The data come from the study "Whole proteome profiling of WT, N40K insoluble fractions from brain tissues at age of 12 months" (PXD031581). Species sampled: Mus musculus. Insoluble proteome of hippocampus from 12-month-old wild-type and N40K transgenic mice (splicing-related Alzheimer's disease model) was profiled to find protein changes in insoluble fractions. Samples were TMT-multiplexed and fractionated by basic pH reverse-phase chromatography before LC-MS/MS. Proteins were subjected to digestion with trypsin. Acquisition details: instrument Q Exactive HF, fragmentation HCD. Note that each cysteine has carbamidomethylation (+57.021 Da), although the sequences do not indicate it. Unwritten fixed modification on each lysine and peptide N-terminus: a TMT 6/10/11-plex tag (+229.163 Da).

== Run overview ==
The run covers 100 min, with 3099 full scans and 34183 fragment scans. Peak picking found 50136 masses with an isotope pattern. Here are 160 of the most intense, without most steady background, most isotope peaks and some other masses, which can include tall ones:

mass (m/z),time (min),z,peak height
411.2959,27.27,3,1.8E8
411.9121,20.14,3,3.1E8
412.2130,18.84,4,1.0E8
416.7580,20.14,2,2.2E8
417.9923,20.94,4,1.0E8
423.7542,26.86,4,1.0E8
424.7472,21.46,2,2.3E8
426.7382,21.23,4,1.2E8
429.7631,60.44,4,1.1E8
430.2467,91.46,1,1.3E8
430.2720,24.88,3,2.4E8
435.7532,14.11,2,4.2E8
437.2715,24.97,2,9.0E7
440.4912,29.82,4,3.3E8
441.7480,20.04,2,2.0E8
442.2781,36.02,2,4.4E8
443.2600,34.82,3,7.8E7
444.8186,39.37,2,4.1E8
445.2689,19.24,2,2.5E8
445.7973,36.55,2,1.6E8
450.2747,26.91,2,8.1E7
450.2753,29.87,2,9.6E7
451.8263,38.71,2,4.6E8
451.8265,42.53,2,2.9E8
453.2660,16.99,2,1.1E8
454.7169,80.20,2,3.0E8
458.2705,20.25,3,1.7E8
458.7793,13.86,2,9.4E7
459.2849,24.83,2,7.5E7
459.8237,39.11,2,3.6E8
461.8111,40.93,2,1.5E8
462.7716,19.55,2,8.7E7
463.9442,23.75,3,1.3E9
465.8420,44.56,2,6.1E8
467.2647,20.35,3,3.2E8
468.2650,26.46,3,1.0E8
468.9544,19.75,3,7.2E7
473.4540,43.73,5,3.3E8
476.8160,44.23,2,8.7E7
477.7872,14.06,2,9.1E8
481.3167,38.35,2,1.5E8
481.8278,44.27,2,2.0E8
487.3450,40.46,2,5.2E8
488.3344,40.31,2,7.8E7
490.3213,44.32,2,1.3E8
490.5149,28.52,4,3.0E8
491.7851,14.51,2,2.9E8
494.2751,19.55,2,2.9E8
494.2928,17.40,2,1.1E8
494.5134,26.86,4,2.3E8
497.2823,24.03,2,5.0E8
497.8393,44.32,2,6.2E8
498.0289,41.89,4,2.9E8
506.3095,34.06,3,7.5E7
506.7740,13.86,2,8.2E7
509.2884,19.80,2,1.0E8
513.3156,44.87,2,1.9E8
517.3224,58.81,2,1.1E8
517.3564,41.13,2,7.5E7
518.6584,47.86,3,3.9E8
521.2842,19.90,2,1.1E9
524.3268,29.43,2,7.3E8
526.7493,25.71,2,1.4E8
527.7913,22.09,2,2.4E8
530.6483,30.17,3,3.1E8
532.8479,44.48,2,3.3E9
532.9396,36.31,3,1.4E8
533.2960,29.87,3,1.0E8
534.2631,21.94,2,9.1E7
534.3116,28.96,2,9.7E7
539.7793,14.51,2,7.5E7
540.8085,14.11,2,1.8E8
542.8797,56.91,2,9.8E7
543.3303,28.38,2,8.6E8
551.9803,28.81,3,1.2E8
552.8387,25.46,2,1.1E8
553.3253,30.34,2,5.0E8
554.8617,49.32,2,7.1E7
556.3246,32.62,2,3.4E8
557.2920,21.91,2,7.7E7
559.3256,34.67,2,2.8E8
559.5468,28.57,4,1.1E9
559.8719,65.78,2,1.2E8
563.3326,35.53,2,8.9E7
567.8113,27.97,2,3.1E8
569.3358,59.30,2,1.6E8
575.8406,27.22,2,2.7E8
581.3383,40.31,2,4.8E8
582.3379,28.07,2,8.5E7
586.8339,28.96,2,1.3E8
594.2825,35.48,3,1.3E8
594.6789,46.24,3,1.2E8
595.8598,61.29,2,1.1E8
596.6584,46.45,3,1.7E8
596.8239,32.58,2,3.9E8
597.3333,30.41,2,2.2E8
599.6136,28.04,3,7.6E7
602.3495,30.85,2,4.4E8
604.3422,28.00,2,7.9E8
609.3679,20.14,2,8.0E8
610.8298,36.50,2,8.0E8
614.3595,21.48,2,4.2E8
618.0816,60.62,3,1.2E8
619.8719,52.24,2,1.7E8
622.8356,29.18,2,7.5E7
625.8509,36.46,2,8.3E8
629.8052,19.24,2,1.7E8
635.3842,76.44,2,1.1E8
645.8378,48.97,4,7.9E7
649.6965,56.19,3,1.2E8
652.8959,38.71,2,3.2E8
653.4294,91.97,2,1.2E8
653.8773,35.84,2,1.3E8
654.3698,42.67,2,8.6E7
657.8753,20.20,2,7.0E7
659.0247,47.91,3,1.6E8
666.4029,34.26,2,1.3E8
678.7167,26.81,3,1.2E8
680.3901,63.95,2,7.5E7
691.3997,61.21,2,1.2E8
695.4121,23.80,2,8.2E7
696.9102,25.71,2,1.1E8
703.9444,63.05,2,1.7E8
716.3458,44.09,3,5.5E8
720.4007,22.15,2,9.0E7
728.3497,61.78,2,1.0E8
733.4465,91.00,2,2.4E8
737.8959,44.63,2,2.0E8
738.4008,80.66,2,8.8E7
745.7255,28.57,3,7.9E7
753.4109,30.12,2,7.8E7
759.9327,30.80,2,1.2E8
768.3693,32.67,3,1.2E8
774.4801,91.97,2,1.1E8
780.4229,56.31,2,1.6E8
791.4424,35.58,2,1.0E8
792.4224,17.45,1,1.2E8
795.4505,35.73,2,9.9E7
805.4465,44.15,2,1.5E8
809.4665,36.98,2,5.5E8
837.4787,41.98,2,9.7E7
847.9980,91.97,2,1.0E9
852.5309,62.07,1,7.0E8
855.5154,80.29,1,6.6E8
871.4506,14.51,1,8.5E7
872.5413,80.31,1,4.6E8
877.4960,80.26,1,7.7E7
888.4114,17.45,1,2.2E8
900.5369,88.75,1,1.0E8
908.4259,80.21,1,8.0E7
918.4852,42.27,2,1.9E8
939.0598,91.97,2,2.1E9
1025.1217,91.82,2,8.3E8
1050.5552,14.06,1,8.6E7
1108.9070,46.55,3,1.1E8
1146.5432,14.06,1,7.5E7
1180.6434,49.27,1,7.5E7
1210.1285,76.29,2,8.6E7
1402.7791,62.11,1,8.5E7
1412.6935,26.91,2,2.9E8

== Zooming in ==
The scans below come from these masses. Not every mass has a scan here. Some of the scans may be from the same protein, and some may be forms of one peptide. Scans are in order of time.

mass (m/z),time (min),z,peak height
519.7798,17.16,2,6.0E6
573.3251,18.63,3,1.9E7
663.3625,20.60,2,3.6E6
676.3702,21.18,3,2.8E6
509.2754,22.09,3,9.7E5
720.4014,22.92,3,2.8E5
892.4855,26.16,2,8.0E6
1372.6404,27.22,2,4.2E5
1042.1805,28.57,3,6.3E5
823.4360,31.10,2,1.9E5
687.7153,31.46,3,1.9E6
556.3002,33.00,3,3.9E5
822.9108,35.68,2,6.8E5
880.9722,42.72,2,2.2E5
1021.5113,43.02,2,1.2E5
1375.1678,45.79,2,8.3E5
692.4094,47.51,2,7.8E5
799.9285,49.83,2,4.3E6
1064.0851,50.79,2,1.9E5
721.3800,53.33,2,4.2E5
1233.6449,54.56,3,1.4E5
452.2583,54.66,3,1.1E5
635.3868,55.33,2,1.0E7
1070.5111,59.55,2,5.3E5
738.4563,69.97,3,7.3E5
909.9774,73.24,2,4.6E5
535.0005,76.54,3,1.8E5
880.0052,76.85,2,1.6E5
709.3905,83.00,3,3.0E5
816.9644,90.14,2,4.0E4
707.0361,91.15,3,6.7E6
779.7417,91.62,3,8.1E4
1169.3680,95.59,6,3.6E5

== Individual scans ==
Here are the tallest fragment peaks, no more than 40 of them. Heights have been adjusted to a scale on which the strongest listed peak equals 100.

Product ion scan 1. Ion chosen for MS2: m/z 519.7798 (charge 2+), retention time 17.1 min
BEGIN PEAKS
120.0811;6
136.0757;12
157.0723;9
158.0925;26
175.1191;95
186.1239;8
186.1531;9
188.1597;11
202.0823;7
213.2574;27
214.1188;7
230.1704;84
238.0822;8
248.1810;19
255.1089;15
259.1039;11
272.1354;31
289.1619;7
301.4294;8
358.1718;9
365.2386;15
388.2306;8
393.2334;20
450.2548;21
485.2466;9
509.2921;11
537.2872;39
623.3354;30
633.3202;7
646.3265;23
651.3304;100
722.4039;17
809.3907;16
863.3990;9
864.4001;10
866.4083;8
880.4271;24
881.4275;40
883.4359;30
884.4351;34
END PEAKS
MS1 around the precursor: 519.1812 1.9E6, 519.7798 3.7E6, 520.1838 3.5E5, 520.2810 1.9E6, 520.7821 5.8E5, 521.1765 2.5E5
Peak labels: {"y1 +R": 175.1191, "y2 +N": 289.1619, "y3 +V": 388.2306, "y6 +GSN": 646.3265, "b1 +Y": 393.2334, "b2 +G": 450.2548, "b3 +S": 537.2872, "b4 +N": 651.3304, "y1-NH3": 158.0925, "y2-NH3": 272.1354, "y4-NH3": 485.2466, "b4-H2O": 633.3202, "a1": 365.2386, "a3": 509.2921, "a4": 623.3354, "int(NV-CO)": 186.1239, "int(SN)": 202.0823, "int(NV)": 214.1188, "int(GSN)": 259.1039, "int(GSNV)": 358.1718, "Y immonium": 136.0757, "tag ion": 230.1704}
Best match: YGSNVNR
P(correct): 0.99

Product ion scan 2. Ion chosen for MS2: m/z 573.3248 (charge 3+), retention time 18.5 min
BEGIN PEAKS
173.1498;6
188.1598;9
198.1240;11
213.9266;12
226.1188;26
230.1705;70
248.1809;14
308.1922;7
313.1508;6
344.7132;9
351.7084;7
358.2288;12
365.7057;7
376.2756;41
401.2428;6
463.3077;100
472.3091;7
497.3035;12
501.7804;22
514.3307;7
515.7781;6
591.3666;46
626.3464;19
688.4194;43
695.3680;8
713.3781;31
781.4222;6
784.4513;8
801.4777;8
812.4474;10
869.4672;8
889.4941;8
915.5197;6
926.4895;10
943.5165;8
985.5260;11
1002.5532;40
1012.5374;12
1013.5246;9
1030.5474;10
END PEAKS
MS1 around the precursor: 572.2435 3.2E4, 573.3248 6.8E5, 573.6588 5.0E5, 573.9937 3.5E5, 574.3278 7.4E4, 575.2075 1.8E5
Peak labels: {"y1 +K": 376.2756, "y2 +S": 463.3077, "y3 +Q": 591.3666, "y4 +P": 688.4194, "y4^2": 344.7132, "y7 +GGS": 889.4941, "b1 +Q": 358.2288, "b2 +R": 514.3307, "b4^2 +ES": 365.7057, "b7 +VGG": 943.5165, "b8 +S": 1030.5474, "b8^2": 515.7781, "b2-NH3": 497.3035, "b3-NH3": 626.3464, "b4-NH3": 713.3781, "b5-NH3": 812.4474, "b6-NH3": 869.4672, "b7-NH3": 926.4895, "b8-H2O": 1012.5374, "b8-NH3": 1013.5246, "a7": 915.5197, "a8": 1002.5532, "int(PQ-CO)": 198.1240, "int(PQ)": 226.1188, "int(SPQ)": 313.1508, "tag ion": 230.1705}
Best match: QRESVGGSPQSK
P(correct): 0.99

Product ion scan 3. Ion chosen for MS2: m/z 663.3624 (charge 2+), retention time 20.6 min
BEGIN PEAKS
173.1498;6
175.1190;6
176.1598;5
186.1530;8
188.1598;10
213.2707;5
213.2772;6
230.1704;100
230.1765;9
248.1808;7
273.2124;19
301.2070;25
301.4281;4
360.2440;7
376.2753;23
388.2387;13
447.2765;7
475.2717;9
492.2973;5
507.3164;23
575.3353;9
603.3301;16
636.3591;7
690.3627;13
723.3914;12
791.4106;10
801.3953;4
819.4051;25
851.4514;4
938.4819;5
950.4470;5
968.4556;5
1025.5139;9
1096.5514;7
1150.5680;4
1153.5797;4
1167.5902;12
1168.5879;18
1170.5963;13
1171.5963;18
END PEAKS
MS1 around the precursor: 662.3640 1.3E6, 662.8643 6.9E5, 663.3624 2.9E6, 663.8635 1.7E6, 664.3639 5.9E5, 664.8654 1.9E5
Peak labels: {"y1 +K": 376.2753, "y2 +M": 507.3164, "y3 +E": 636.3591, "y4 +S": 723.3914, "y5 +Q": 851.4514, "y6 +S": 938.4819, "y7 +S": 1025.5139, "b1 +A": 301.2070, "b2 +S": 388.2387, "b3 +S": 475.2717, "b4 +Q": 603.3301, "b5 +S": 690.3627, "b6 +E": 819.4051, "b7 +M": 950.4470, "b6-H2O": 801.3953, "a1": 273.2124, "a2": 360.2440, "a3": 447.2765, "a4": 575.3353, "a6": 791.4106, "tag ion": 230.1704}
Best match: ASSQSEMK
P(correct): 0.99

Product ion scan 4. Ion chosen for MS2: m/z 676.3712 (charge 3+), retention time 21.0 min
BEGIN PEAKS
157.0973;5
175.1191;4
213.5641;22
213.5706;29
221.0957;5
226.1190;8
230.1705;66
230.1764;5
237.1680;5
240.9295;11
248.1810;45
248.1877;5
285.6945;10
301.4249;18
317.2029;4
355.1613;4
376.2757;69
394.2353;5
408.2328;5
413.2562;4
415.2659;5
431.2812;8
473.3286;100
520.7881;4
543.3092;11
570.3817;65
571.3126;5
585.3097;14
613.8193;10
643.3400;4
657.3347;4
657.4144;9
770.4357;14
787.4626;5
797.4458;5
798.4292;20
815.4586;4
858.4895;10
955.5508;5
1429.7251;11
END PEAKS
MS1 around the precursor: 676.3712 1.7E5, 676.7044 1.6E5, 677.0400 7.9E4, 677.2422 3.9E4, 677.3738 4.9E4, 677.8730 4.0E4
Peak labels: {"y1 +K": 376.2757, "y2 +P": 473.3286, "y2^2": 237.1680, "y3 +P": 570.3817, "y3^2": 285.6945, "y4 +S": 657.4144, "y7 +GSG": 858.4895, "b1 +S": 317.2029, "b6": 815.4586, "b6^2": 408.2328, "b9^2 +PAG": 520.7881, "b10^2 +E": 585.3097, "b11^2 +G": 613.8193, "b12^2 +S": 657.3347, "b3-NH3": 543.3092, "b6-H2O": 797.4458, "b6-NH3": 798.4292, "a6": 787.4626, "int(PAG)": 226.1190, "int(PAGE)": 355.1613, "tag ion": 230.1705}
Best match: SRSPGTPAGEGSGSPPK
P(correct): 0.99

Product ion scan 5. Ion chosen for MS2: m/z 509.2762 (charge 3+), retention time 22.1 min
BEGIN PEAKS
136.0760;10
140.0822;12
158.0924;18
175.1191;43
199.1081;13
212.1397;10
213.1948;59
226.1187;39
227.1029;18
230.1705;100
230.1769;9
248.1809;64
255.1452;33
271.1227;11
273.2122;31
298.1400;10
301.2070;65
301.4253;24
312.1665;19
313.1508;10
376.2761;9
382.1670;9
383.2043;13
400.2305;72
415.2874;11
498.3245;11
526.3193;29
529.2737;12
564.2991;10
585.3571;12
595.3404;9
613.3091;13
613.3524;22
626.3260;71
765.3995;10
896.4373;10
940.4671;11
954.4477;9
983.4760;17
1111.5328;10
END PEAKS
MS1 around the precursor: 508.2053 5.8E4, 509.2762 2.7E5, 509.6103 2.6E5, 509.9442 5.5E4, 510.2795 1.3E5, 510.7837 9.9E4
Peak labels: {"y1 +R": 175.1191, "y4 +AGP": 400.2305, "y5 +E": 529.2737, "y6 +P": 626.3260, "y11^2": 613.3091, "b1 +A": 301.2070, "b3 +PQ": 526.3193, "b4 +S": 613.3524, "y1-NH3": 158.0924, "y2-NH3": 255.1452, "y3-NH3": 312.1665, "y4-NH3": 383.2043, "y7-NH3": 765.3995, "y8-NH3": 896.4373, "y9-NH3": 983.4760, "y10-NH3": 1111.5328, "b4-H2O": 595.3404, "a1": 273.2122, "a3": 498.3245, "a4": 585.3571, "int(PE-CO)": 199.1081, "int(PQ)": 226.1187, "int(PE)": 227.1029, "int(PEA)": 298.1400, "int(PQS)": 313.1508, "tag ion": 230.1705}
Best match: APQSMRPEAGPR
P(correct): 0.99

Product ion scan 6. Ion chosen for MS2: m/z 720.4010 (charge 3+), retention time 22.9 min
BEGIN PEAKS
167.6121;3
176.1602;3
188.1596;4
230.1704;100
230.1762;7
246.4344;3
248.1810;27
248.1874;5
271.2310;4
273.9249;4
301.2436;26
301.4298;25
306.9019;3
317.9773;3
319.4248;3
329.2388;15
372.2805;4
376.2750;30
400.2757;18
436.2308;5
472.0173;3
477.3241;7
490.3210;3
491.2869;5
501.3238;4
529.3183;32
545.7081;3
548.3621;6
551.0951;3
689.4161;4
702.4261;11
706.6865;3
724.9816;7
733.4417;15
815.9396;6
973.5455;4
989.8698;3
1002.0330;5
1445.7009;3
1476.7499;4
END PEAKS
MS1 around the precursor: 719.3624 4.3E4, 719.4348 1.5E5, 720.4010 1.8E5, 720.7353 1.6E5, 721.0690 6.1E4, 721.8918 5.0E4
Peak labels: {"y1 +K": 376.2750, "y2 +T": 477.3241, "y3 +A": 548.3621, "y5 +GQ": 733.4417, "y13^2": 815.9396, "b1 +V": 329.2388, "b2 +A": 400.2757, "b3 +E": 529.3183, "b7^2": 491.2869, "a1": 301.2436, "a2": 372.2805, "a3": 501.3238, "tag ion": 230.1704}
Best match: VAEPAQREQSTGQATK
P(correct): 0.99

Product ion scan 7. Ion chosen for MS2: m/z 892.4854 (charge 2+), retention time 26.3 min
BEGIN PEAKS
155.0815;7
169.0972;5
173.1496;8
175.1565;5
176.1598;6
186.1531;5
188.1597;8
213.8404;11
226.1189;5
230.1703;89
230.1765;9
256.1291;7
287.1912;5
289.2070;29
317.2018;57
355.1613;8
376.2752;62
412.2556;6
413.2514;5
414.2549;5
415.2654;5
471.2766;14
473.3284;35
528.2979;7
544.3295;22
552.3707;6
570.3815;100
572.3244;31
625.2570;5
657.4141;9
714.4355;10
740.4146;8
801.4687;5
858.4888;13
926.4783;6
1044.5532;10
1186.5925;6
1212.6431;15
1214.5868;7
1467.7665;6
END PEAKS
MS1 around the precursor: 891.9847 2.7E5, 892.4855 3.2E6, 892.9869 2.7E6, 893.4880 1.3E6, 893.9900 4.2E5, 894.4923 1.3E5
Compared with scan 4, this peptide measures about 243.14 Da lighter. The peaks in common include that scan's b1, y1, y2, y3, y4 and y7. Moved by the same mass: scan 4's b6 to 572.3244 (b4 here).
Peak labels: {"y1 +K": 376.2752, "y2 +P": 473.3284, "y3 +P": 570.3815, "y4 +S": 657.4141, "y5 +G": 714.4355, "y6 +S": 801.4687, "y7 +G": 858.4888, "y9 +GE": 1044.5532, "y11 +PA": 1212.6431, "y14 +PGT": 1467.7665, "b1 +S": 317.2018, "b2 +P": 414.2549, "b3 +G": 471.2766, "b4 +T": 572.3244, "b6 +PA": 740.4146, "b8 +GE": 926.4783, "b12": 1214.5868, "y3-H2O": 552.3707, "a1": 289.2070, "a4": 544.3295, "a12": 1186.5925, "int(PG)": 155.0815, "int(PA)": 169.0972, "int(PAG)": 226.1189, "int(PGT)": 256.1291, "int(PAGE)": 355.1613, "tag ion": 230.1703}
Best match: SPGTPAGEGSGSPPK
P(correct): 0.99

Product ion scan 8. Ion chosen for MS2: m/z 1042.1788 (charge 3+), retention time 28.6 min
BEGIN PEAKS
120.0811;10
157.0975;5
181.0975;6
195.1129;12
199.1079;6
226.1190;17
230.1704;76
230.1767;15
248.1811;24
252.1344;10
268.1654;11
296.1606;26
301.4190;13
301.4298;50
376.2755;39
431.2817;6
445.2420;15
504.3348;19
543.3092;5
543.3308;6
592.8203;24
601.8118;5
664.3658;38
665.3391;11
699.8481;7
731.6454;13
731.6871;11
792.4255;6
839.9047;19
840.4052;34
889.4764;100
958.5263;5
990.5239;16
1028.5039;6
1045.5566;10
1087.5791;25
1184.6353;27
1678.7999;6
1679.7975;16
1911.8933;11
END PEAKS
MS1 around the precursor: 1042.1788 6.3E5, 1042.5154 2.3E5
Peak labels: {"y1 +K": 376.2755, "y2 +Q": 504.3348, "y3 +C": 664.3658, "y4 +Q": 792.4255, "y5 +P": 889.4764, "y5^2": 445.2420, "y6 +T": 990.5239, "y7 +P": 1087.5791, "y8 +P": 1184.6353, "y8^2": 592.8203, "b10^2": 665.3391, "b13 +SFD": 1678.7999, "b13^2": 839.9047, "b3-NH3": 543.3092, "b11-H2O^2": 699.8481, "int(PT-H2O)": 181.0975, "int(PP)": 195.1129, "int(PT)": 199.1079, "int(PQ)": 226.1190, "int(PPT)": 296.1606, "F immonium": 120.0811, "tag ion": 230.1704, "b13^2 13C": 840.4052, "b13 13C": 1679.7975}
Best match: SRSPSQNSQQSFDSSSPPTPQCQK selected as M+1
P(correct): 0.90

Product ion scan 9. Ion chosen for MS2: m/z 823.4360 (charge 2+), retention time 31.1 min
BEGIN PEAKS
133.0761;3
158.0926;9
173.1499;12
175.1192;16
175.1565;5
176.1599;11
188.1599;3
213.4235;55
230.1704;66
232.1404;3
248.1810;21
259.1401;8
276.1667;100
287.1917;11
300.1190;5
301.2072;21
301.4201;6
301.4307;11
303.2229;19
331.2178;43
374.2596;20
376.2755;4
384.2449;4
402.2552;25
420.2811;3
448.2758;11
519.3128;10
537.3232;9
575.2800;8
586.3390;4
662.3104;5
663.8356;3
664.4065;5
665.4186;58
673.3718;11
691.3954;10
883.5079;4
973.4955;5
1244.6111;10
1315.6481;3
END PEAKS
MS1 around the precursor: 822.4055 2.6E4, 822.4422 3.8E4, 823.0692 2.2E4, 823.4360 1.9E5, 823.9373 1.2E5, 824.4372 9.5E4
Peak labels: {"y1 +R": 175.1192, "y2 +T": 276.1667, "y5 +PSD": 575.2800, "y6 +S": 662.3104, "y9 +PLT": 973.4955, "y12 +PSS": 1244.6111, "y13 +A": 1315.6481, "b1 +T": 331.2178, "b2 +A": 402.2552, "b4 +PS": 586.3390, "b5 +S": 673.3718, "b7 +PL": 883.5079, "y1-NH3": 158.0926, "y2-NH3": 259.1401, "b2-H2O": 384.2449, "a1": 303.2229, "a2": 374.2596, "int(PSD)": 300.1190, "tag ion": 230.1704}
Best match: TAPSSPLTSPSDTR
P(correct): 0.99

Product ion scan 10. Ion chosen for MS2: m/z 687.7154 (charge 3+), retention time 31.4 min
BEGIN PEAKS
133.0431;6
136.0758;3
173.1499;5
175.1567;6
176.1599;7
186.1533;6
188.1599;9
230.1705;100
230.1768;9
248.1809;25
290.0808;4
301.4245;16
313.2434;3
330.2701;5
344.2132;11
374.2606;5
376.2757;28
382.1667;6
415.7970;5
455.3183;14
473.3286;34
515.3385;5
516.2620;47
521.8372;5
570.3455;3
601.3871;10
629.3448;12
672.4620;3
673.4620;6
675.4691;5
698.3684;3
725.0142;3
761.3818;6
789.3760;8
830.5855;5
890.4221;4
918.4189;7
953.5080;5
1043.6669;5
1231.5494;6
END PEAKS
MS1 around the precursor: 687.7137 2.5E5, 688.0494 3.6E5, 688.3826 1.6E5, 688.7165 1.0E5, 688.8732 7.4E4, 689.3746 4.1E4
Peak labels: {"y1 +K": 376.2757, "y2 +P": 473.3286, "y3 +K": 830.5855, "y3^2": 415.7970, "y5^2 +PD": 521.8372, "b1 +N": 344.2132, "b3 +GD": 516.2620, "b4 +I": 629.3448, "b5 +C": 789.3760, "b6 +E": 918.4189, "b9 +TPD": 1231.5494, "y2-H2O": 455.3183, "a5": 761.3818, "a6": 890.4221, "int(PDK)": 570.3455, "C(cam) immonium": 133.0431, "tag ion": 230.1705}
Best match: NGDICETPDKPK
P(correct): 0.99

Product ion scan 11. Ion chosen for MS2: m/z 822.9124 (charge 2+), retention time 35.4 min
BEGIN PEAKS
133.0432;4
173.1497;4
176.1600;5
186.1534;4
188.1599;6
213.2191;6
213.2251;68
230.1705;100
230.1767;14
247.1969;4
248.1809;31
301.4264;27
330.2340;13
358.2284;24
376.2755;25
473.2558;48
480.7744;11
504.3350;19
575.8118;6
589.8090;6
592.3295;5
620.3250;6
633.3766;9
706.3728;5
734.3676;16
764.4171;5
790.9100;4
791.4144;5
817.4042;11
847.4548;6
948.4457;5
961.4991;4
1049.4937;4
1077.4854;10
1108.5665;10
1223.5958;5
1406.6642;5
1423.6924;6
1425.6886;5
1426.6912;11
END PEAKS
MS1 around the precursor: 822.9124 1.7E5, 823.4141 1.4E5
Peak labels: {"y1 +K": 376.2755, "y2 +Q": 504.3350, "y3 +E": 633.3766, "y4 +M": 764.4171, "b1 +Q": 358.2284, "b2 +D": 473.2558, "b3 +F": 620.3250, "b4 +N": 734.3676, "y5-CH4SO": 847.4548, "y6-CH4SO": 961.4991, "y7-CH4SO": 1108.5665, "y8-CH4SO": 1223.5958, "b5-CH4SO": 817.4042, "b6-CH4SO": 948.4457, "b7-CH4SO": 1077.4854, "a1": 330.2340, "a3": 592.3295, "a4": 706.3728, "prec-CH4SO^2": 790.9100, "tag ion": 230.1705, "prec-CH4SO^2 13C": 791.4144}
Best match: QDFNM[Oxidation]MEQK
P(correct): 0.95
Next best: QDFNMM[Oxidation]EQK (0.05)

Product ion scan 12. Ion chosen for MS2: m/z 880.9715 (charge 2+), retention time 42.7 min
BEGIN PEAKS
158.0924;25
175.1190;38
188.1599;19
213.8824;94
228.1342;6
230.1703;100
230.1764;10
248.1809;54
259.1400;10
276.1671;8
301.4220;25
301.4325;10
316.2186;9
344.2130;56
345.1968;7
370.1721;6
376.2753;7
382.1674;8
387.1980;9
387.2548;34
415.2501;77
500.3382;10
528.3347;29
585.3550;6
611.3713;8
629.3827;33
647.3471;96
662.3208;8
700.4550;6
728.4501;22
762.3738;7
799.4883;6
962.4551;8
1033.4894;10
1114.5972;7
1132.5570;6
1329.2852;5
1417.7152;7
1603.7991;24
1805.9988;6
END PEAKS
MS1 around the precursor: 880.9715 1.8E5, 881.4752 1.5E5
Peak labels: {"y1 +R": 175.1190, "y2 +T": 276.1671, "y6": 647.3471, "y7 +D": 762.3738, "y9 +AE": 962.4551, "y10 +A": 1033.4894, "y11 +V": 1132.5570, "b1 +N": 344.2130, "b2 +A": 415.2501, "b3 +L": 528.3347, "b4 +T": 629.3827, "b5 +V": 728.4501, "b6 +A": 799.4883, "b9 +AED": 1114.5972, "y1-NH3": 158.0924, "y2-NH3": 259.1400, "y3-NH3": 387.1980, "b4-H2O": 611.3713, "a1": 316.2186, "a2": 387.2548, "a3": 500.3382, "a5": 700.4550, "int(VQ)": 228.1342, "tag ion": 230.1703}
Best match: NALTVAAEDSGVQTR
P(correct): 0.99

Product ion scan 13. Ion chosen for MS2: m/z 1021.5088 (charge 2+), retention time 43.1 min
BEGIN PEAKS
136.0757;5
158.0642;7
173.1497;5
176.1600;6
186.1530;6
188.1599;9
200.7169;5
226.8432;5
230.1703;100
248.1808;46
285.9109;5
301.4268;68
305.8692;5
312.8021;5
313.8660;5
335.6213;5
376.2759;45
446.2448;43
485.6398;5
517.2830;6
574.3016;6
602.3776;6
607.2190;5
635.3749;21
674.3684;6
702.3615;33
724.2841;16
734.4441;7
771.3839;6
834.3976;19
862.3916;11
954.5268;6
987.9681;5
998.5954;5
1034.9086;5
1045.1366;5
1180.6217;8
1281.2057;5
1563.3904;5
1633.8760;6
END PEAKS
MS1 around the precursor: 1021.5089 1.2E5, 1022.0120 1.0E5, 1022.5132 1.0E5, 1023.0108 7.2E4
Peak labels: {"y1 +K": 376.2759, "y3 +CV": 635.3749, "y4 +V": 734.4441, "y6 +GY": 954.5268, "y8 +PE": 1180.6217, "b2 +TD": 446.2448, "b3 +A": 517.2830, "b4 +G": 574.3016, "b5 +Q": 702.3615, "b6 +C": 862.3916, "a5": 674.3684, "a6": 834.3976, "Y immonium": 136.0757, "tag ion": 230.1703}
Best match: TDAGQCPEGYVCVK
P(correct): 0.99

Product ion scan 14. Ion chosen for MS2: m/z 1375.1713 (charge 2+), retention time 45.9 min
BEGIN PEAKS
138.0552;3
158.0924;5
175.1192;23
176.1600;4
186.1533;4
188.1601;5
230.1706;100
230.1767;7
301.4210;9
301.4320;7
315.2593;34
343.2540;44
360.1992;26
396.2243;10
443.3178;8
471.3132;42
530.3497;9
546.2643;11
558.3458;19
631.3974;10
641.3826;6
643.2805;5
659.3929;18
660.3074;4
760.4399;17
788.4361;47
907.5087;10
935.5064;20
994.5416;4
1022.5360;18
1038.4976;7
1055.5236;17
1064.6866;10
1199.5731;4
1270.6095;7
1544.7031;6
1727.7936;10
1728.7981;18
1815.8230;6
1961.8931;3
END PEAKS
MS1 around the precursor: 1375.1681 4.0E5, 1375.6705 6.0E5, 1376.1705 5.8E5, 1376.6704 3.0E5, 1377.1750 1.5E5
Peak labels: {"y1 +R": 175.1192, "y3 +GQ": 360.1992, "y5 +GE": 546.2643, "y6 +N": 660.3074, "y10": 1055.5236, "y12 +GS": 1199.5731, "y13 +A": 1270.6095, "y18": 1727.7936, "y20 +FS": 1961.8931, "b1 +L": 343.2540, "b2 +Q": 471.3132, "b3 +S": 558.3458, "b4 +T": 659.3929, "b5 +E": 788.4361, "b6 +F": 935.5064, "b7 +S": 1022.5360, "y1-NH3": 158.0924, "y6-NH3": 643.2805, "y10-NH3": 1038.4976, "b4-H2O": 641.3826, "a1": 315.2593, "a2": 443.3178, "a3": 530.3497, "a4": 631.3974, "a5": 760.4399, "a6": 907.5087, "a7": 994.5416, "int(PGLQ)": 396.2243, "tag ion": 230.1706, "y18 13C": 1728.7981}
Best match: LQSTEFSPSGSEAGSPGLQNGEGQR
P(correct): 0.99

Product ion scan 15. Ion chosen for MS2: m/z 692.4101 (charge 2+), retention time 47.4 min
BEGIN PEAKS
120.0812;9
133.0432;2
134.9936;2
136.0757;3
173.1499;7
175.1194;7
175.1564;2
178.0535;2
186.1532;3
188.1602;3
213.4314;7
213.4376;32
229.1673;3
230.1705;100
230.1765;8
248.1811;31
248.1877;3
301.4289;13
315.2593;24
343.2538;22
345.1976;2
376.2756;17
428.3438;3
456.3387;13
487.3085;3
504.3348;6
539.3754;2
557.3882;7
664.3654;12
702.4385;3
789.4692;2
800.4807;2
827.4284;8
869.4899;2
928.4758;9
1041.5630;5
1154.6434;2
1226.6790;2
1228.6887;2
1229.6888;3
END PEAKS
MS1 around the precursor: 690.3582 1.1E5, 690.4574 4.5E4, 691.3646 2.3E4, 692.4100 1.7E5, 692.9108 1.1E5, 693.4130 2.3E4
Peak labels: {"y1 +K": 376.2756, "y2 +Q": 504.3348, "y3 +C": 664.3654, "y4 +Y": 827.4284, "y5 +T": 928.4758, "y6 +L": 1041.5630, "b1 +L": 343.2538, "b2 +L": 456.3387, "b3 +T": 557.3882, "y2-NH3": 487.3085, "b3-H2O": 539.3754, "b4-H2O": 702.4385, "a1": 315.2593, "a2": 428.3438, "C(cam) immonium": 133.0432, "Y immonium": 136.0757, "tag ion": 230.1705}
Best match: LLTYCQK
P(correct): 0.99

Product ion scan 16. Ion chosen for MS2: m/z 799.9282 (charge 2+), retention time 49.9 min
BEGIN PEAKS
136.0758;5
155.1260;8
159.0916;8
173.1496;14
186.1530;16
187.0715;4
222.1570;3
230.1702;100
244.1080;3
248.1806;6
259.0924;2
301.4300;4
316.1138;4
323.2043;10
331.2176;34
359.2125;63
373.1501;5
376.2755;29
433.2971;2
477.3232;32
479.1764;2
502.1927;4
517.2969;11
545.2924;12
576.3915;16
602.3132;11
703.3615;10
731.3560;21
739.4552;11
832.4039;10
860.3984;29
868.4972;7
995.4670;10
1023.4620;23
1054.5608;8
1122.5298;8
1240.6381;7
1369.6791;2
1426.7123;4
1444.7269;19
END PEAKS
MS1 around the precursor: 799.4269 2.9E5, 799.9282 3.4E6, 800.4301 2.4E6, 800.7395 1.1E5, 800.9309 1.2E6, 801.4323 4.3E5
Peak labels: {"y1 +K": 376.2755, "y2 +T": 477.3232, "y3 +V": 576.3915, "y4 +Y": 739.4552, "y5 +E": 868.4972, "y7 +GE": 1054.5608, "y8 +W": 1240.6381, "b1 +E": 359.2125, "b2 +W": 545.2924, "b3 +G": 602.3132, "b4 +E": 731.3560, "b5 +E": 860.3984, "b6 +Y": 1023.4620, "b7 +V": 1122.5298, "a1": 331.2176, "a2": 517.2969, "a4": 703.3615, "a5": 832.4039, "a6": 995.4670, "int(GE)": 187.0715, "int(WG)": 244.1080, "int(EE)": 259.0924, "int(GEE)": 316.1138, "int(WGE)": 373.1501, "int(GEEY)": 479.1764, "int(WGEE)": 502.1927, "Y immonium": 136.0758, "W immonium": 159.0916, "tag ion": 230.1702}
Best match: EWGEEYVTK
P(correct): 0.99

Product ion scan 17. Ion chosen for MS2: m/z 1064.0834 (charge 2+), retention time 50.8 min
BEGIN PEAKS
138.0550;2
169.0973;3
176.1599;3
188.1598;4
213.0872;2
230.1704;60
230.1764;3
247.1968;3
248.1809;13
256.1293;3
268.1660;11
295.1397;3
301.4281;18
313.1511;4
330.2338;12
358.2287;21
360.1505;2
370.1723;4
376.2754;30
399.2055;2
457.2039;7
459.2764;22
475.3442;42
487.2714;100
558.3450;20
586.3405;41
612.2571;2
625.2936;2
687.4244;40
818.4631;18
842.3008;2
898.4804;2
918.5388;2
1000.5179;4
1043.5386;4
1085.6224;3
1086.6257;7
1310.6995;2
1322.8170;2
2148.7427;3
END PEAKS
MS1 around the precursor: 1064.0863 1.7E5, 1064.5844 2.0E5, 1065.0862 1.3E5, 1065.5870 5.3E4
Peak labels: {"y1 +K": 376.2754, "y2 +V": 475.3442, "y4 +PD": 687.4244, "y5 +M": 818.4631, "y8 +PAV": 1085.6224, "b1 +Q": 358.2287, "b2 +E": 487.2714, "b3 +V": 586.3405, "b6 +PSQ": 898.4804, "a1": 330.2338, "a2": 459.2764, "a3": 558.3450, "int(PA)": 169.0973, "int(PD)": 213.0872, "int(SPA)": 256.1293, "int(PAV)": 268.1660, "int(PSQ-H2O)": 295.1397, "int(PSQ)": 313.1511, "int(SQGS)": 360.1505, "int(PSQG)": 370.1723, "int(PAVM)": 399.2055, "int(PSQGS)": 457.2039, "tag ion": 230.1704}
Best match: QEVPSQGSPAVMPDVK
P(correct): 0.99

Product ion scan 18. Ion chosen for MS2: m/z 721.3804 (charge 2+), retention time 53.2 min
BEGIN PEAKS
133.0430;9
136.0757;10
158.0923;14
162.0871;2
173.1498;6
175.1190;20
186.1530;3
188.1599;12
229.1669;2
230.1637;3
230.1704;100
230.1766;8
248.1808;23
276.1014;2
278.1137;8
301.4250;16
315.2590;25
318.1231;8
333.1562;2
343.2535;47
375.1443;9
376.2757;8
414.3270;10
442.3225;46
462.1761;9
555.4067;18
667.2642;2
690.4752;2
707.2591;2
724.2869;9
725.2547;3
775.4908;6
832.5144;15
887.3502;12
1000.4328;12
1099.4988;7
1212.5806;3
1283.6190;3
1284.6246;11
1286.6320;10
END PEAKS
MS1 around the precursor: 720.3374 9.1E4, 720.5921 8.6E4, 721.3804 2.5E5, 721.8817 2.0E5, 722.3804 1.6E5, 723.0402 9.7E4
Peak labels: {"y1 +R": 175.1190, "y6": 667.2642, "y7 +G": 724.2869, "y8 +Y": 887.3502, "y9 +I": 1000.4328, "y10 +V": 1099.4988, "b1 +L": 343.2535, "b2 +V": 442.3225, "b3 +I": 555.4067, "b5 +YG": 775.4908, "b6 +G": 832.5144, "y1-NH3": 158.0923, "y2-NH3": 318.1231, "y3-NH3": 375.1443, "y4-NH3": 462.1761, "y7-NH3": 707.2591, "a1": 315.2590, "a2": 414.3270, "int(GMS)": 276.1014, "int(YGG)": 278.1137, "C(cam) immonium": 133.0430, "Y immonium": 136.0757, "tag ion": 230.1704}
Best match: LVIYGGMSGCR
P(correct): 0.99

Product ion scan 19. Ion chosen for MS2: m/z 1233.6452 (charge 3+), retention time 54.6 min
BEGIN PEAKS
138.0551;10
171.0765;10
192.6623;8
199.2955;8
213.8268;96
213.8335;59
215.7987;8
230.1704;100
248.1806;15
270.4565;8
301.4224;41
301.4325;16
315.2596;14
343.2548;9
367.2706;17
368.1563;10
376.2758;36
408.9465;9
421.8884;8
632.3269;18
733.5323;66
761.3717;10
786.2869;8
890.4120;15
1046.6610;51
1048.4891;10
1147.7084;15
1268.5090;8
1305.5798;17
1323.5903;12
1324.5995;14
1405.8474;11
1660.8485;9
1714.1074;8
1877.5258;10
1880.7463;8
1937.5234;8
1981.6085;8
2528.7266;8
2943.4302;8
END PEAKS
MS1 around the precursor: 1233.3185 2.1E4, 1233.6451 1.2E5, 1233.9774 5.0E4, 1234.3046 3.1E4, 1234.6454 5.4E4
Peak labels: {"y1 +K": 376.2758, "y2 +K": 733.5323, "y2^2": 367.2706, "y5 +PTD": 1046.6610, "y6 +T": 1147.7084, "b1 +I": 343.2548, "b3 +CE": 632.3269, "b4 +E": 761.3717, "b5 +E": 890.4120, "b7 +TG": 1048.4891, "b10 +STS": 1323.5903, "b10-H2O": 1305.5798, "a1": 315.2596, "tag ion": 230.1704, "b10 13C": 1324.5995}
Best match: ICEEETGSTSIQAADSTAVNGSITPTDKK selected as M+1
P(correct): 0.80
Next best: ICEEETGSTSIQAADSTAVN[Deamidated]GSITPTDKK (0.05)

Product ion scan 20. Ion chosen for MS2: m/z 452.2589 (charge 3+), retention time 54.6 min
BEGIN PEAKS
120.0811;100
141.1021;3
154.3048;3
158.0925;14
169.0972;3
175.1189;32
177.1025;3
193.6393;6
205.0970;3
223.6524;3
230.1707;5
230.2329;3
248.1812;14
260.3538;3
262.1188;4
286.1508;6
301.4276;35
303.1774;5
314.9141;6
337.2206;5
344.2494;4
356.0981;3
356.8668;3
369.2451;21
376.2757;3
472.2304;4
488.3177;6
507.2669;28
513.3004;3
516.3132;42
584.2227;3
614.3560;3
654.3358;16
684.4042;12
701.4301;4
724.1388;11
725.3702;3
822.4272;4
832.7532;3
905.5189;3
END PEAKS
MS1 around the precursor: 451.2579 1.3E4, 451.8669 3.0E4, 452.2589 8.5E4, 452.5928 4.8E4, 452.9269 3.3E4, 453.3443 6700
Peak labels: {"y1 +R": 175.1189, "y3 +GA": 303.1774, "y5 +GF": 507.2669, "y6 +F": 654.3358, "y7 +A": 725.3702, "y8 +P": 822.4272, "b1^2 +R": 193.6393, "b4 +FPA": 701.4301, "b6 +FG": 905.5189, "y1-NH3": 158.0925, "y3-NH3": 286.1508, "b2-NH3": 516.3132, "b4-NH3": 684.4042, "int(PA-CO)": 141.1021, "int(PA)": 169.0972, "int(FG-CO)": 177.1025, "int(FG)": 205.0970, "int(GFG)": 262.1188, "F immonium": 120.0811, "tag ion": 230.1707}
Best match: RFPAFGFGAR
P(correct): 0.99

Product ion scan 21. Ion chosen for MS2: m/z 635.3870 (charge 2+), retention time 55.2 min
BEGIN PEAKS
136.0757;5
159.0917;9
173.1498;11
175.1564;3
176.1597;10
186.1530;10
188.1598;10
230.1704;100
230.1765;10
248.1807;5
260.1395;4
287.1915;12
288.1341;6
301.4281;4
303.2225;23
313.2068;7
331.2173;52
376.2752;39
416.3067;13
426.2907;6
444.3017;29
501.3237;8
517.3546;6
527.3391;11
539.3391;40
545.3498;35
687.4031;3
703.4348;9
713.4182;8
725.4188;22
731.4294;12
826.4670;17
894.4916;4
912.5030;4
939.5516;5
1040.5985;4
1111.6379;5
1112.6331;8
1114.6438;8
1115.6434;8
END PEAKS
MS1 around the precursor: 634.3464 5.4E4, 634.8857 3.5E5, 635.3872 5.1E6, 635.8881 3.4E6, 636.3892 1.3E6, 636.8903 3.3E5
Peak labels: {"y1 +K": 376.2752, "y4 +AFM": 725.4188, "y5 +T": 826.4670, "y6 +I": 939.5516, "b1 +T": 331.2173, "b2 +I": 444.3017, "b3 +T": 545.3498, "b6 +AFM": 894.4916, "b2-H2O": 426.2907, "b3-H2O": 527.3391, "a1": 303.2225, "a2": 416.3067, "a3": 517.3546, "tag ion": 230.1704}
Best match: TITAFMK
P(correct): 0.60

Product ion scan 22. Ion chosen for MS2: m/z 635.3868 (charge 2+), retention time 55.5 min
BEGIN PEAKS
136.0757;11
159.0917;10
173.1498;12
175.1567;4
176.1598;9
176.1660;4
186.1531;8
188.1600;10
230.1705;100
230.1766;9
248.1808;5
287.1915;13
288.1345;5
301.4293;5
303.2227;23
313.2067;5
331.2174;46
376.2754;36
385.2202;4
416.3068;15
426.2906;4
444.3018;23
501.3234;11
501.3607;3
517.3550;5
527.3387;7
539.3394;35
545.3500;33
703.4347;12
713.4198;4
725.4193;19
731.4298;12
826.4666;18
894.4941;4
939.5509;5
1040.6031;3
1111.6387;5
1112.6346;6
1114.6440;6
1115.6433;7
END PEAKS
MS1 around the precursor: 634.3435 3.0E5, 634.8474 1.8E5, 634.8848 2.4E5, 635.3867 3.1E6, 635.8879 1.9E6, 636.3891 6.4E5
Peak labels: {"y1 +K": 376.2754, "y4 +AFM": 725.4193, "y5 +T": 826.4666, "y6 +I": 939.5509, "b1 +T": 331.2174, "b2 +I": 444.3018, "b3 +T": 545.3500, "b6 +AFM": 894.4941, "b2-H2O": 426.2906, "b3-H2O": 527.3387, "a1": 303.2227, "a2": 416.3068, "a3": 517.3550, "tag ion": 230.1705}
Best match: TITAFMK
P(correct): 0.60

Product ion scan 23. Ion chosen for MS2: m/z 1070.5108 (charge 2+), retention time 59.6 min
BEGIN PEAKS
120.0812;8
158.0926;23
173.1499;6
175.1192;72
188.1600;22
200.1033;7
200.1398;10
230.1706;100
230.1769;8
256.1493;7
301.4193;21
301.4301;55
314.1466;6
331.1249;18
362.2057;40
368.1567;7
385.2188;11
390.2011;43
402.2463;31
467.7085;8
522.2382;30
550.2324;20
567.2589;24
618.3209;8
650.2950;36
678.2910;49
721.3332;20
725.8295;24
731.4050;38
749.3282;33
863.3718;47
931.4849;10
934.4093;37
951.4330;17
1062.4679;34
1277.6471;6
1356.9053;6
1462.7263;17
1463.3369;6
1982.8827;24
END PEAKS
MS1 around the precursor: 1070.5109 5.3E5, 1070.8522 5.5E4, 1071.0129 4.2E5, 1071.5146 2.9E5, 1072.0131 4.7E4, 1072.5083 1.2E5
Peak labels: {"y1 +R": 175.1192, "y3 +NL": 402.2463, "y5 +SE": 618.3209, "y6 +I": 731.4050, "y8 +AE": 931.4849, "y11 +AQF": 1277.6471, "y13 +AN": 1462.7263, "b1 +C": 390.2011, "b2 +C": 550.2324, "b3 +Q": 678.2910, "b4 +A": 749.3282, "b5 +N": 863.3718, "b6 +A": 934.4093, "b7 +Q": 1062.4679, "y1-NH3": 158.0926, "y3-NH3": 385.2188, "a1": 362.2057, "a2": 522.2382, "a3": 650.2950, "a4": 721.3332, "int(QA)": 200.1033, "int(QAN)": 314.1466, "int(SEN)": 331.1249, "F immonium": 120.0812, "tag ion": 230.1706}
Best match: CCQANAQFAEISENLR
P(correct): 0.99

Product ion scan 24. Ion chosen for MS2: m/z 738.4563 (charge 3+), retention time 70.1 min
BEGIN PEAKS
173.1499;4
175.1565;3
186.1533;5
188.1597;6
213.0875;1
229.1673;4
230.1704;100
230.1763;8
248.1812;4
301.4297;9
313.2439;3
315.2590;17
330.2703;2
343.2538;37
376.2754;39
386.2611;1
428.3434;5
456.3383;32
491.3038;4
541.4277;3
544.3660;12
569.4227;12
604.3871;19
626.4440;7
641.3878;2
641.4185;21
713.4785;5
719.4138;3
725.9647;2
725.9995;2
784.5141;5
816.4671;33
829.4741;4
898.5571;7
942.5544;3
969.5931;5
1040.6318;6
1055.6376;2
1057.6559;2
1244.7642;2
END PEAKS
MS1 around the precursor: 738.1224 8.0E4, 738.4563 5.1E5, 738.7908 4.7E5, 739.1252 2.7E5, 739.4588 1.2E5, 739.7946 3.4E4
Peak labels: {"y1 +K": 376.2754, "y2 +D": 491.3038, "y3 +L": 604.3871, "y4 +D": 719.4138, "y5 +P": 816.4671, "y7 +AK": 1244.7642, "b1 +L": 343.2538, "b2 +L": 456.3383, "b3 +I": 569.4227, "b4 +G": 626.4440, "b5 +S": 713.4785, "b6 +A": 784.5141, "b7 +N": 898.5571, "b8 +A": 969.5931, "b9 +A": 1040.6318, "a1": 315.2590, "a2": 428.3434, "a3": 541.4277, "int(PD)": 213.0875, "tag ion": 230.1704}
Best match: LLIGSANAAKPDLDK
P(correct): 0.99

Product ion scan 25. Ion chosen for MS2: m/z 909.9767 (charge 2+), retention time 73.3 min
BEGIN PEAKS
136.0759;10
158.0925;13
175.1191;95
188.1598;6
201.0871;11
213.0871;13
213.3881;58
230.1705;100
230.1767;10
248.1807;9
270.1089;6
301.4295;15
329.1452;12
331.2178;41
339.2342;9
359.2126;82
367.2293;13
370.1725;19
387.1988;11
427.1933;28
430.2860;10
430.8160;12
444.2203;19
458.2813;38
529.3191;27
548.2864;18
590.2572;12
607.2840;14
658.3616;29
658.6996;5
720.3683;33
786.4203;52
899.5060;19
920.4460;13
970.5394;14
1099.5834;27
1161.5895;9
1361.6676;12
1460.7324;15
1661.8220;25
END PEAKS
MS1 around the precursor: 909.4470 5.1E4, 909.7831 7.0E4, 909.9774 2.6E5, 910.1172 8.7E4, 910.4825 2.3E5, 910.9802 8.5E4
Peak labels: {"y1 +R": 175.1191, "y3 +PD": 387.1988, "y4 +G": 444.2203, "y5 +Y": 607.2840, "y6 +I": 720.3683, "y8 +AE": 920.4460, "y10 +QL": 1161.5895, "y12 +AE": 1361.6676, "y13 +V": 1460.7324, "b1 +E": 359.2126, "b2 +V": 458.2813, "b3 +A": 529.3191, "b4 +E": 658.3616, "b5 +Q": 786.4203, "b6 +L": 899.5060, "b7 +A": 970.5394, "b8 +E": 1099.5834, "y1-NH3": 158.0925, "y3-NH3": 370.1725, "y4-NH3": 427.1933, "y5-NH3": 590.2572, "a1": 331.2178, "a2": 430.2860, "int(AE)": 201.0871, "int(PD)": 213.0871, "int(GPD)": 270.1089, "int(AEQ)": 329.1452, "Y immonium": 136.0759, "tag ion": 230.1705}
Best match: EVAEQLAEIYGPDR
P(correct): 0.99

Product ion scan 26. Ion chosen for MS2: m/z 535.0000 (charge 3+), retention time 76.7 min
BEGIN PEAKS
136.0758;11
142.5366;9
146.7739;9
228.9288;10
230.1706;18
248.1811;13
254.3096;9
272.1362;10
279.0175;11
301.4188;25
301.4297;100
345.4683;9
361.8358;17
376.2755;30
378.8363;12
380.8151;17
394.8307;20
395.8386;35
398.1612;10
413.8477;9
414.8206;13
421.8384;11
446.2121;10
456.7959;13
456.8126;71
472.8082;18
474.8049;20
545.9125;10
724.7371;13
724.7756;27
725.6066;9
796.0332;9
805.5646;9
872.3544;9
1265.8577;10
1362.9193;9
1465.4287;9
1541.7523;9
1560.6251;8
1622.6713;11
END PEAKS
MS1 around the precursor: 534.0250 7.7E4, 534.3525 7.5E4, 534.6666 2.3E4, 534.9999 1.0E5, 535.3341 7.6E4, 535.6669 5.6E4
Peak labels: none
Best match: none found

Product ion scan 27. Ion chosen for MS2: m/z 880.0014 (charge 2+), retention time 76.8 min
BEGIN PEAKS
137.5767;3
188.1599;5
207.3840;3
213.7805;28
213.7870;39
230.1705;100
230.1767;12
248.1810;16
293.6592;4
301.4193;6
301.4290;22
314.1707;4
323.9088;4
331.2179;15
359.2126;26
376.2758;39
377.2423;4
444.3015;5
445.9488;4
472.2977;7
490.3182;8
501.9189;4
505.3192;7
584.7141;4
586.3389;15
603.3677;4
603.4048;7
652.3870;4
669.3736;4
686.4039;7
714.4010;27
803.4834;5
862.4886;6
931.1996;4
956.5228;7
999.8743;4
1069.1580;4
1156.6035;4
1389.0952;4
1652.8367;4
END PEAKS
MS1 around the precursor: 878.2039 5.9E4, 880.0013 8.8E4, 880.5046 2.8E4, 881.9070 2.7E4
Peak labels: {"y1 +K": 376.2758, "y2 +N": 490.3182, "y3 +L": 603.4048, "y5 +AE": 803.4834, "b1 +E": 359.2126, "b2 +L": 472.2977, "b3 +N": 586.3389, "b4 +Q": 714.4010, "b6 +IE": 956.5228, "b8 +AE": 1156.6035, "a1": 331.2179, "a2": 444.3015, "a4": 686.4039, "int(IEA)": 314.1707, "tag ion": 230.1705}
Best match: ELNQIEAELNK
P(correct): 0.90

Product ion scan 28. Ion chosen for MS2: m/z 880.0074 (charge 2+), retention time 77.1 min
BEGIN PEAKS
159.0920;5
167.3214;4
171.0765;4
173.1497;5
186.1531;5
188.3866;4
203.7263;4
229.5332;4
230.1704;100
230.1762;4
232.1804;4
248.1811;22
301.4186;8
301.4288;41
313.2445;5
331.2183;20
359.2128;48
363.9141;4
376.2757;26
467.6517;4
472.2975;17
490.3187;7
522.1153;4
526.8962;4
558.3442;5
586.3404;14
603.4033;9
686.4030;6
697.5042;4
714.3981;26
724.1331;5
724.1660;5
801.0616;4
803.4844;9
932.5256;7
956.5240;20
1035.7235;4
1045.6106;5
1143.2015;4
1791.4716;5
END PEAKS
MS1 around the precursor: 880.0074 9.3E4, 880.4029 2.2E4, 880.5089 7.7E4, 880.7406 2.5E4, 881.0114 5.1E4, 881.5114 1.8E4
The same precursor as scan 27 and at about the same time. Shared peaks include scan 27's b2, b3, b4, b6, y1, y2, y3 and y5.
Peak labels: {"y1 +K": 376.2757, "y2 +N": 490.3187, "y3 +L": 603.4033, "y5 +AE": 803.4844, "y6 +E": 932.5256, "y7 +I": 1045.6106, "b1 +E": 359.2128, "b2 +L": 472.2975, "b3 +N": 586.3404, "b4 +Q": 714.3981, "b6 +IE": 956.5240, "a1": 331.2183, "a3": 558.3442, "a4": 686.4030, "tag ion": 230.1704}
Best match: ELNQIEAELNK
P(correct): 0.99

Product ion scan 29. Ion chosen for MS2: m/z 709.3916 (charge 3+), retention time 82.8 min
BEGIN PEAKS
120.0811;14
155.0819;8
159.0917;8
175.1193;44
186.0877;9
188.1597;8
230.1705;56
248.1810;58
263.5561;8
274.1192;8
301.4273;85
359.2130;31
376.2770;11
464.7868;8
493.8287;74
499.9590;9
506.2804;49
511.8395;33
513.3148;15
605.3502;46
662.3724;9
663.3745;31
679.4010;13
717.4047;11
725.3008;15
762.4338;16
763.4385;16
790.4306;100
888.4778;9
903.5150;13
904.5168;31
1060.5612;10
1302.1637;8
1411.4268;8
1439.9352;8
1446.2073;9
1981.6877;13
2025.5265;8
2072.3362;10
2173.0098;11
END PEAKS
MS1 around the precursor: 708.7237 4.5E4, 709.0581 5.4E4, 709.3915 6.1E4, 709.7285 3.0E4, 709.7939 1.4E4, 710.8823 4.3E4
Peak labels: {"y1 +R": 175.1193, "y5": 513.3148, "y7 +FG": 717.4047, "b1 +E": 359.2130, "b2 +F": 506.2804, "b3 +V": 605.3502, "b4 +G": 662.3724, "b5 +Q": 790.4306, "b6 +L": 903.5150, "a5": 762.4338, "F immonium": 120.0811, "tag ion": 230.1705, "b4 13C": 663.3745, "a5 13C": 763.4385, "b6 13C": 904.5168}
Best match: EFVGQLVATM[Oxidation]SFGPGALR selected as M+1
P(correct): 0.90

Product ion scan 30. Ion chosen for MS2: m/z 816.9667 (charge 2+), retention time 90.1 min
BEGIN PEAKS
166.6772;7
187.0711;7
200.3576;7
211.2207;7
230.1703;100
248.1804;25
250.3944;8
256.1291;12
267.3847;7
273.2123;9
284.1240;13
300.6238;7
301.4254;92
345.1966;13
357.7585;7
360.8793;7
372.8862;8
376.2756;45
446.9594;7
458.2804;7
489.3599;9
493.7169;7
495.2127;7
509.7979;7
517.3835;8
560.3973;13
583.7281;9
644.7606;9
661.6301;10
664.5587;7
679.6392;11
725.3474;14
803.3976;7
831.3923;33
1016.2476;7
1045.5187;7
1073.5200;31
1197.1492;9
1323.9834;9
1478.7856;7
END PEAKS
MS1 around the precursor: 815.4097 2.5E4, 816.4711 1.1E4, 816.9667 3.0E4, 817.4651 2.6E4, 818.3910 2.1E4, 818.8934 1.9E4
Peak labels: none
Best match: not identified

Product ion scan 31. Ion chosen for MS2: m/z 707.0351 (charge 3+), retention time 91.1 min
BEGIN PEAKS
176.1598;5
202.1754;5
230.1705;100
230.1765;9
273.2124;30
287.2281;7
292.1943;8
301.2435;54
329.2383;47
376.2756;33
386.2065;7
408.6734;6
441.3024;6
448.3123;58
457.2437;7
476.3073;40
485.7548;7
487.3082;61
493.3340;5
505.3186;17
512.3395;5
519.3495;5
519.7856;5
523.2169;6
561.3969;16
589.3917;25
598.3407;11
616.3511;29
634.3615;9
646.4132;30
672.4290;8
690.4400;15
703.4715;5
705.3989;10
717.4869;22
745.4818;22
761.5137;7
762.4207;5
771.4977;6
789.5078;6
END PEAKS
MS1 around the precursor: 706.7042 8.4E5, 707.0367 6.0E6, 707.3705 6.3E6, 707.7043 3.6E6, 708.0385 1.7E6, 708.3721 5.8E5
Peak labels: none
Best match: no confident match

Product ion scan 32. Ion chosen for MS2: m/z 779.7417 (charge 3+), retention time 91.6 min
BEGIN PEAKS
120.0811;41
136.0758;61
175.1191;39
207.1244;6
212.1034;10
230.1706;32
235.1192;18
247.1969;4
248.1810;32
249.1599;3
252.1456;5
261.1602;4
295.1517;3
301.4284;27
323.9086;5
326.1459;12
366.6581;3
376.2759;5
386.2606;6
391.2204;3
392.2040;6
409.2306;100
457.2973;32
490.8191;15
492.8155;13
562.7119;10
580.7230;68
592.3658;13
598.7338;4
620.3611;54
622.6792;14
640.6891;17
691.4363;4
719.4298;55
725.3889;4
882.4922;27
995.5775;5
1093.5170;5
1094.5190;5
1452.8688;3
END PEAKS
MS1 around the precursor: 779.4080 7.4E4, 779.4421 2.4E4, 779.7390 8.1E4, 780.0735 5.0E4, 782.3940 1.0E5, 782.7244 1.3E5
Peak labels: {"y1 +R": 175.1191, "y3 +PH": 409.2306, "y9": 1093.5170, "b2 +GV": 386.2606, "b3 +A": 457.2973, "b4 +Y": 620.3611, "b5 +V": 719.4298, "b6 +Y": 882.4922, "b7 +L": 995.5775, "y2-NH3": 295.1517, "y3-H2O": 391.2204, "y3-NH3": 392.2040, "a4": 592.3658, "a5": 691.4363, "int(PH-CO)": 207.1244, "int(PN)": 212.1034, "int(PH)": 235.1192, "int(LF)": 261.1602, "int(PNN)": 326.1459, "F immonium": 120.0811, "Y immonium": 136.0758, "tag ion": 230.1706, "y9 13C": 1094.5190}
Best match: GVAYVYLFTPNNFPDPHR selected as M+1
P(correct): 0.99

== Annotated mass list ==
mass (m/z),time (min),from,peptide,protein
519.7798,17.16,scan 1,YGSNVNR,Ppp1r9a
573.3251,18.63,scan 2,QRESVGGSPQSK,Dmtn
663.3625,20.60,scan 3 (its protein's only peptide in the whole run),ASSQSEMK,Ngef (rests on one peptide)
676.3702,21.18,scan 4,SRSPGTPAGEGSGSPPK,Add1
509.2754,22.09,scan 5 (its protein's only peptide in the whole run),APQSMRPEAGPR,Vwa1 (rests on one peptide)
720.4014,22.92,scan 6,VAEPAQREQSTGQATK,Cpne6
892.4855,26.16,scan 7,SPGTPAGEGSGSPPK,Add1
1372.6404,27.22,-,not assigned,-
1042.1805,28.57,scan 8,SRSPSQNSQQSFDSSSPPTPQCQK selected as M+1,Bcr
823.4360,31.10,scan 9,TAPSSPLTSPSDTR,Tex2
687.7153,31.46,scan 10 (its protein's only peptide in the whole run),NGDICETPDKPK,Smn1 (rests on one peptide)
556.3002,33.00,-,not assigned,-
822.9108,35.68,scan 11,QDFNM[Oxidation]MEQK (site uncertain),Add1
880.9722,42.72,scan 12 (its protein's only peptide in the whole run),NALTVAAEDSGVQTR,Svil (rests on one peptide)
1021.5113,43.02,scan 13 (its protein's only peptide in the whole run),TDAGQCPEGYVCVK,Scn7a (rests on one peptide)
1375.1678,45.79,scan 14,LQSTEFSPSGSEAGSPGLQNGEGQR,Dmtn
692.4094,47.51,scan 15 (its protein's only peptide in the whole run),LLTYCQK,Anapc5 (rests on one peptide)
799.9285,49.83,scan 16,EWGEEYVTK,Arhgef33
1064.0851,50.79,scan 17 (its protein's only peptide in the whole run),QEVPSQGSPAVMPDVK,Tdrd7 (rests on one peptide)
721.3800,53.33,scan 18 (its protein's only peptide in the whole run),LVIYGGMSGCR,Hcfc1 (rests on one peptide)
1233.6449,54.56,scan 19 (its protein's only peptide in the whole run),ICEEETGSTSIQAADSTAVNGSITPTDKK selected as M+1 (uncertain),Glyr1 (rests on one peptide)
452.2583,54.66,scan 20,RFPAFGFGAR,Cpne6
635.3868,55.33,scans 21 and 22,TITAFMK (uncertain),-
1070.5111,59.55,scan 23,CCQANAQFAEISENLR,Bcr
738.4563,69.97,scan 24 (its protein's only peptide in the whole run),LLIGSANAAKPDLDK,Tomm70 (rests on one peptide)
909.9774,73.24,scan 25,EVAEQLAEIYGPDR,Dpm1
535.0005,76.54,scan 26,not assigned,-
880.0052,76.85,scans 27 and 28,ELNQIEAELNK,Nup188
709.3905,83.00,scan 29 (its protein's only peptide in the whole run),EFVGQLVATM[Oxidation]SFGPGALR selected as M+1,Vwa1 (rests on one peptide)
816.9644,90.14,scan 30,not assigned,-
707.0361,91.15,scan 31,not assigned,-
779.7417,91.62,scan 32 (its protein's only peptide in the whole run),GVAYVYLFTPNNFPDPHR selected as M+1,Tdrd7 (rests on one peptide)
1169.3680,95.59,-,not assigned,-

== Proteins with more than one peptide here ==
- Scans 2 and 14: 2 peptides of Dematin (Dmtn, Q9WV69). These scans cover residues 149-160 and 301-325 of its 405 residues.
- Scans 4, 7 and 11: 3 peptides of Alpha-adducin (Add1, Q9QYC0). These scans cover residues 47-55 and 353-369 of its 735 residues.
- Scans 5 and 29: 2 peptides of von Willebrand factor A domain-containing protein 1 (Vwa1, Q8R2Z5). These scans cover residues 55-72 and 402-413 of its 415 residues.
- Scans 6 and 20: 2 peptides of Copine-6 (Cpne6, Q9Z140). These scans cover residues 356-365 and 419-434 of its 557 residues.
- Scans 8 and 23: 2 peptides of Breakpoint cluster region protein (Bcr, Q6PAJ1). These scans cover residues 369-392 and 607-622 of its 1270 residues.
- Scans 17 and 32: 2 peptides of Tudor domain-containing protein 7 (Tdrd7, Q8K1H1). These scans cover residues 315-330 and 801-818 of its 1086 residues.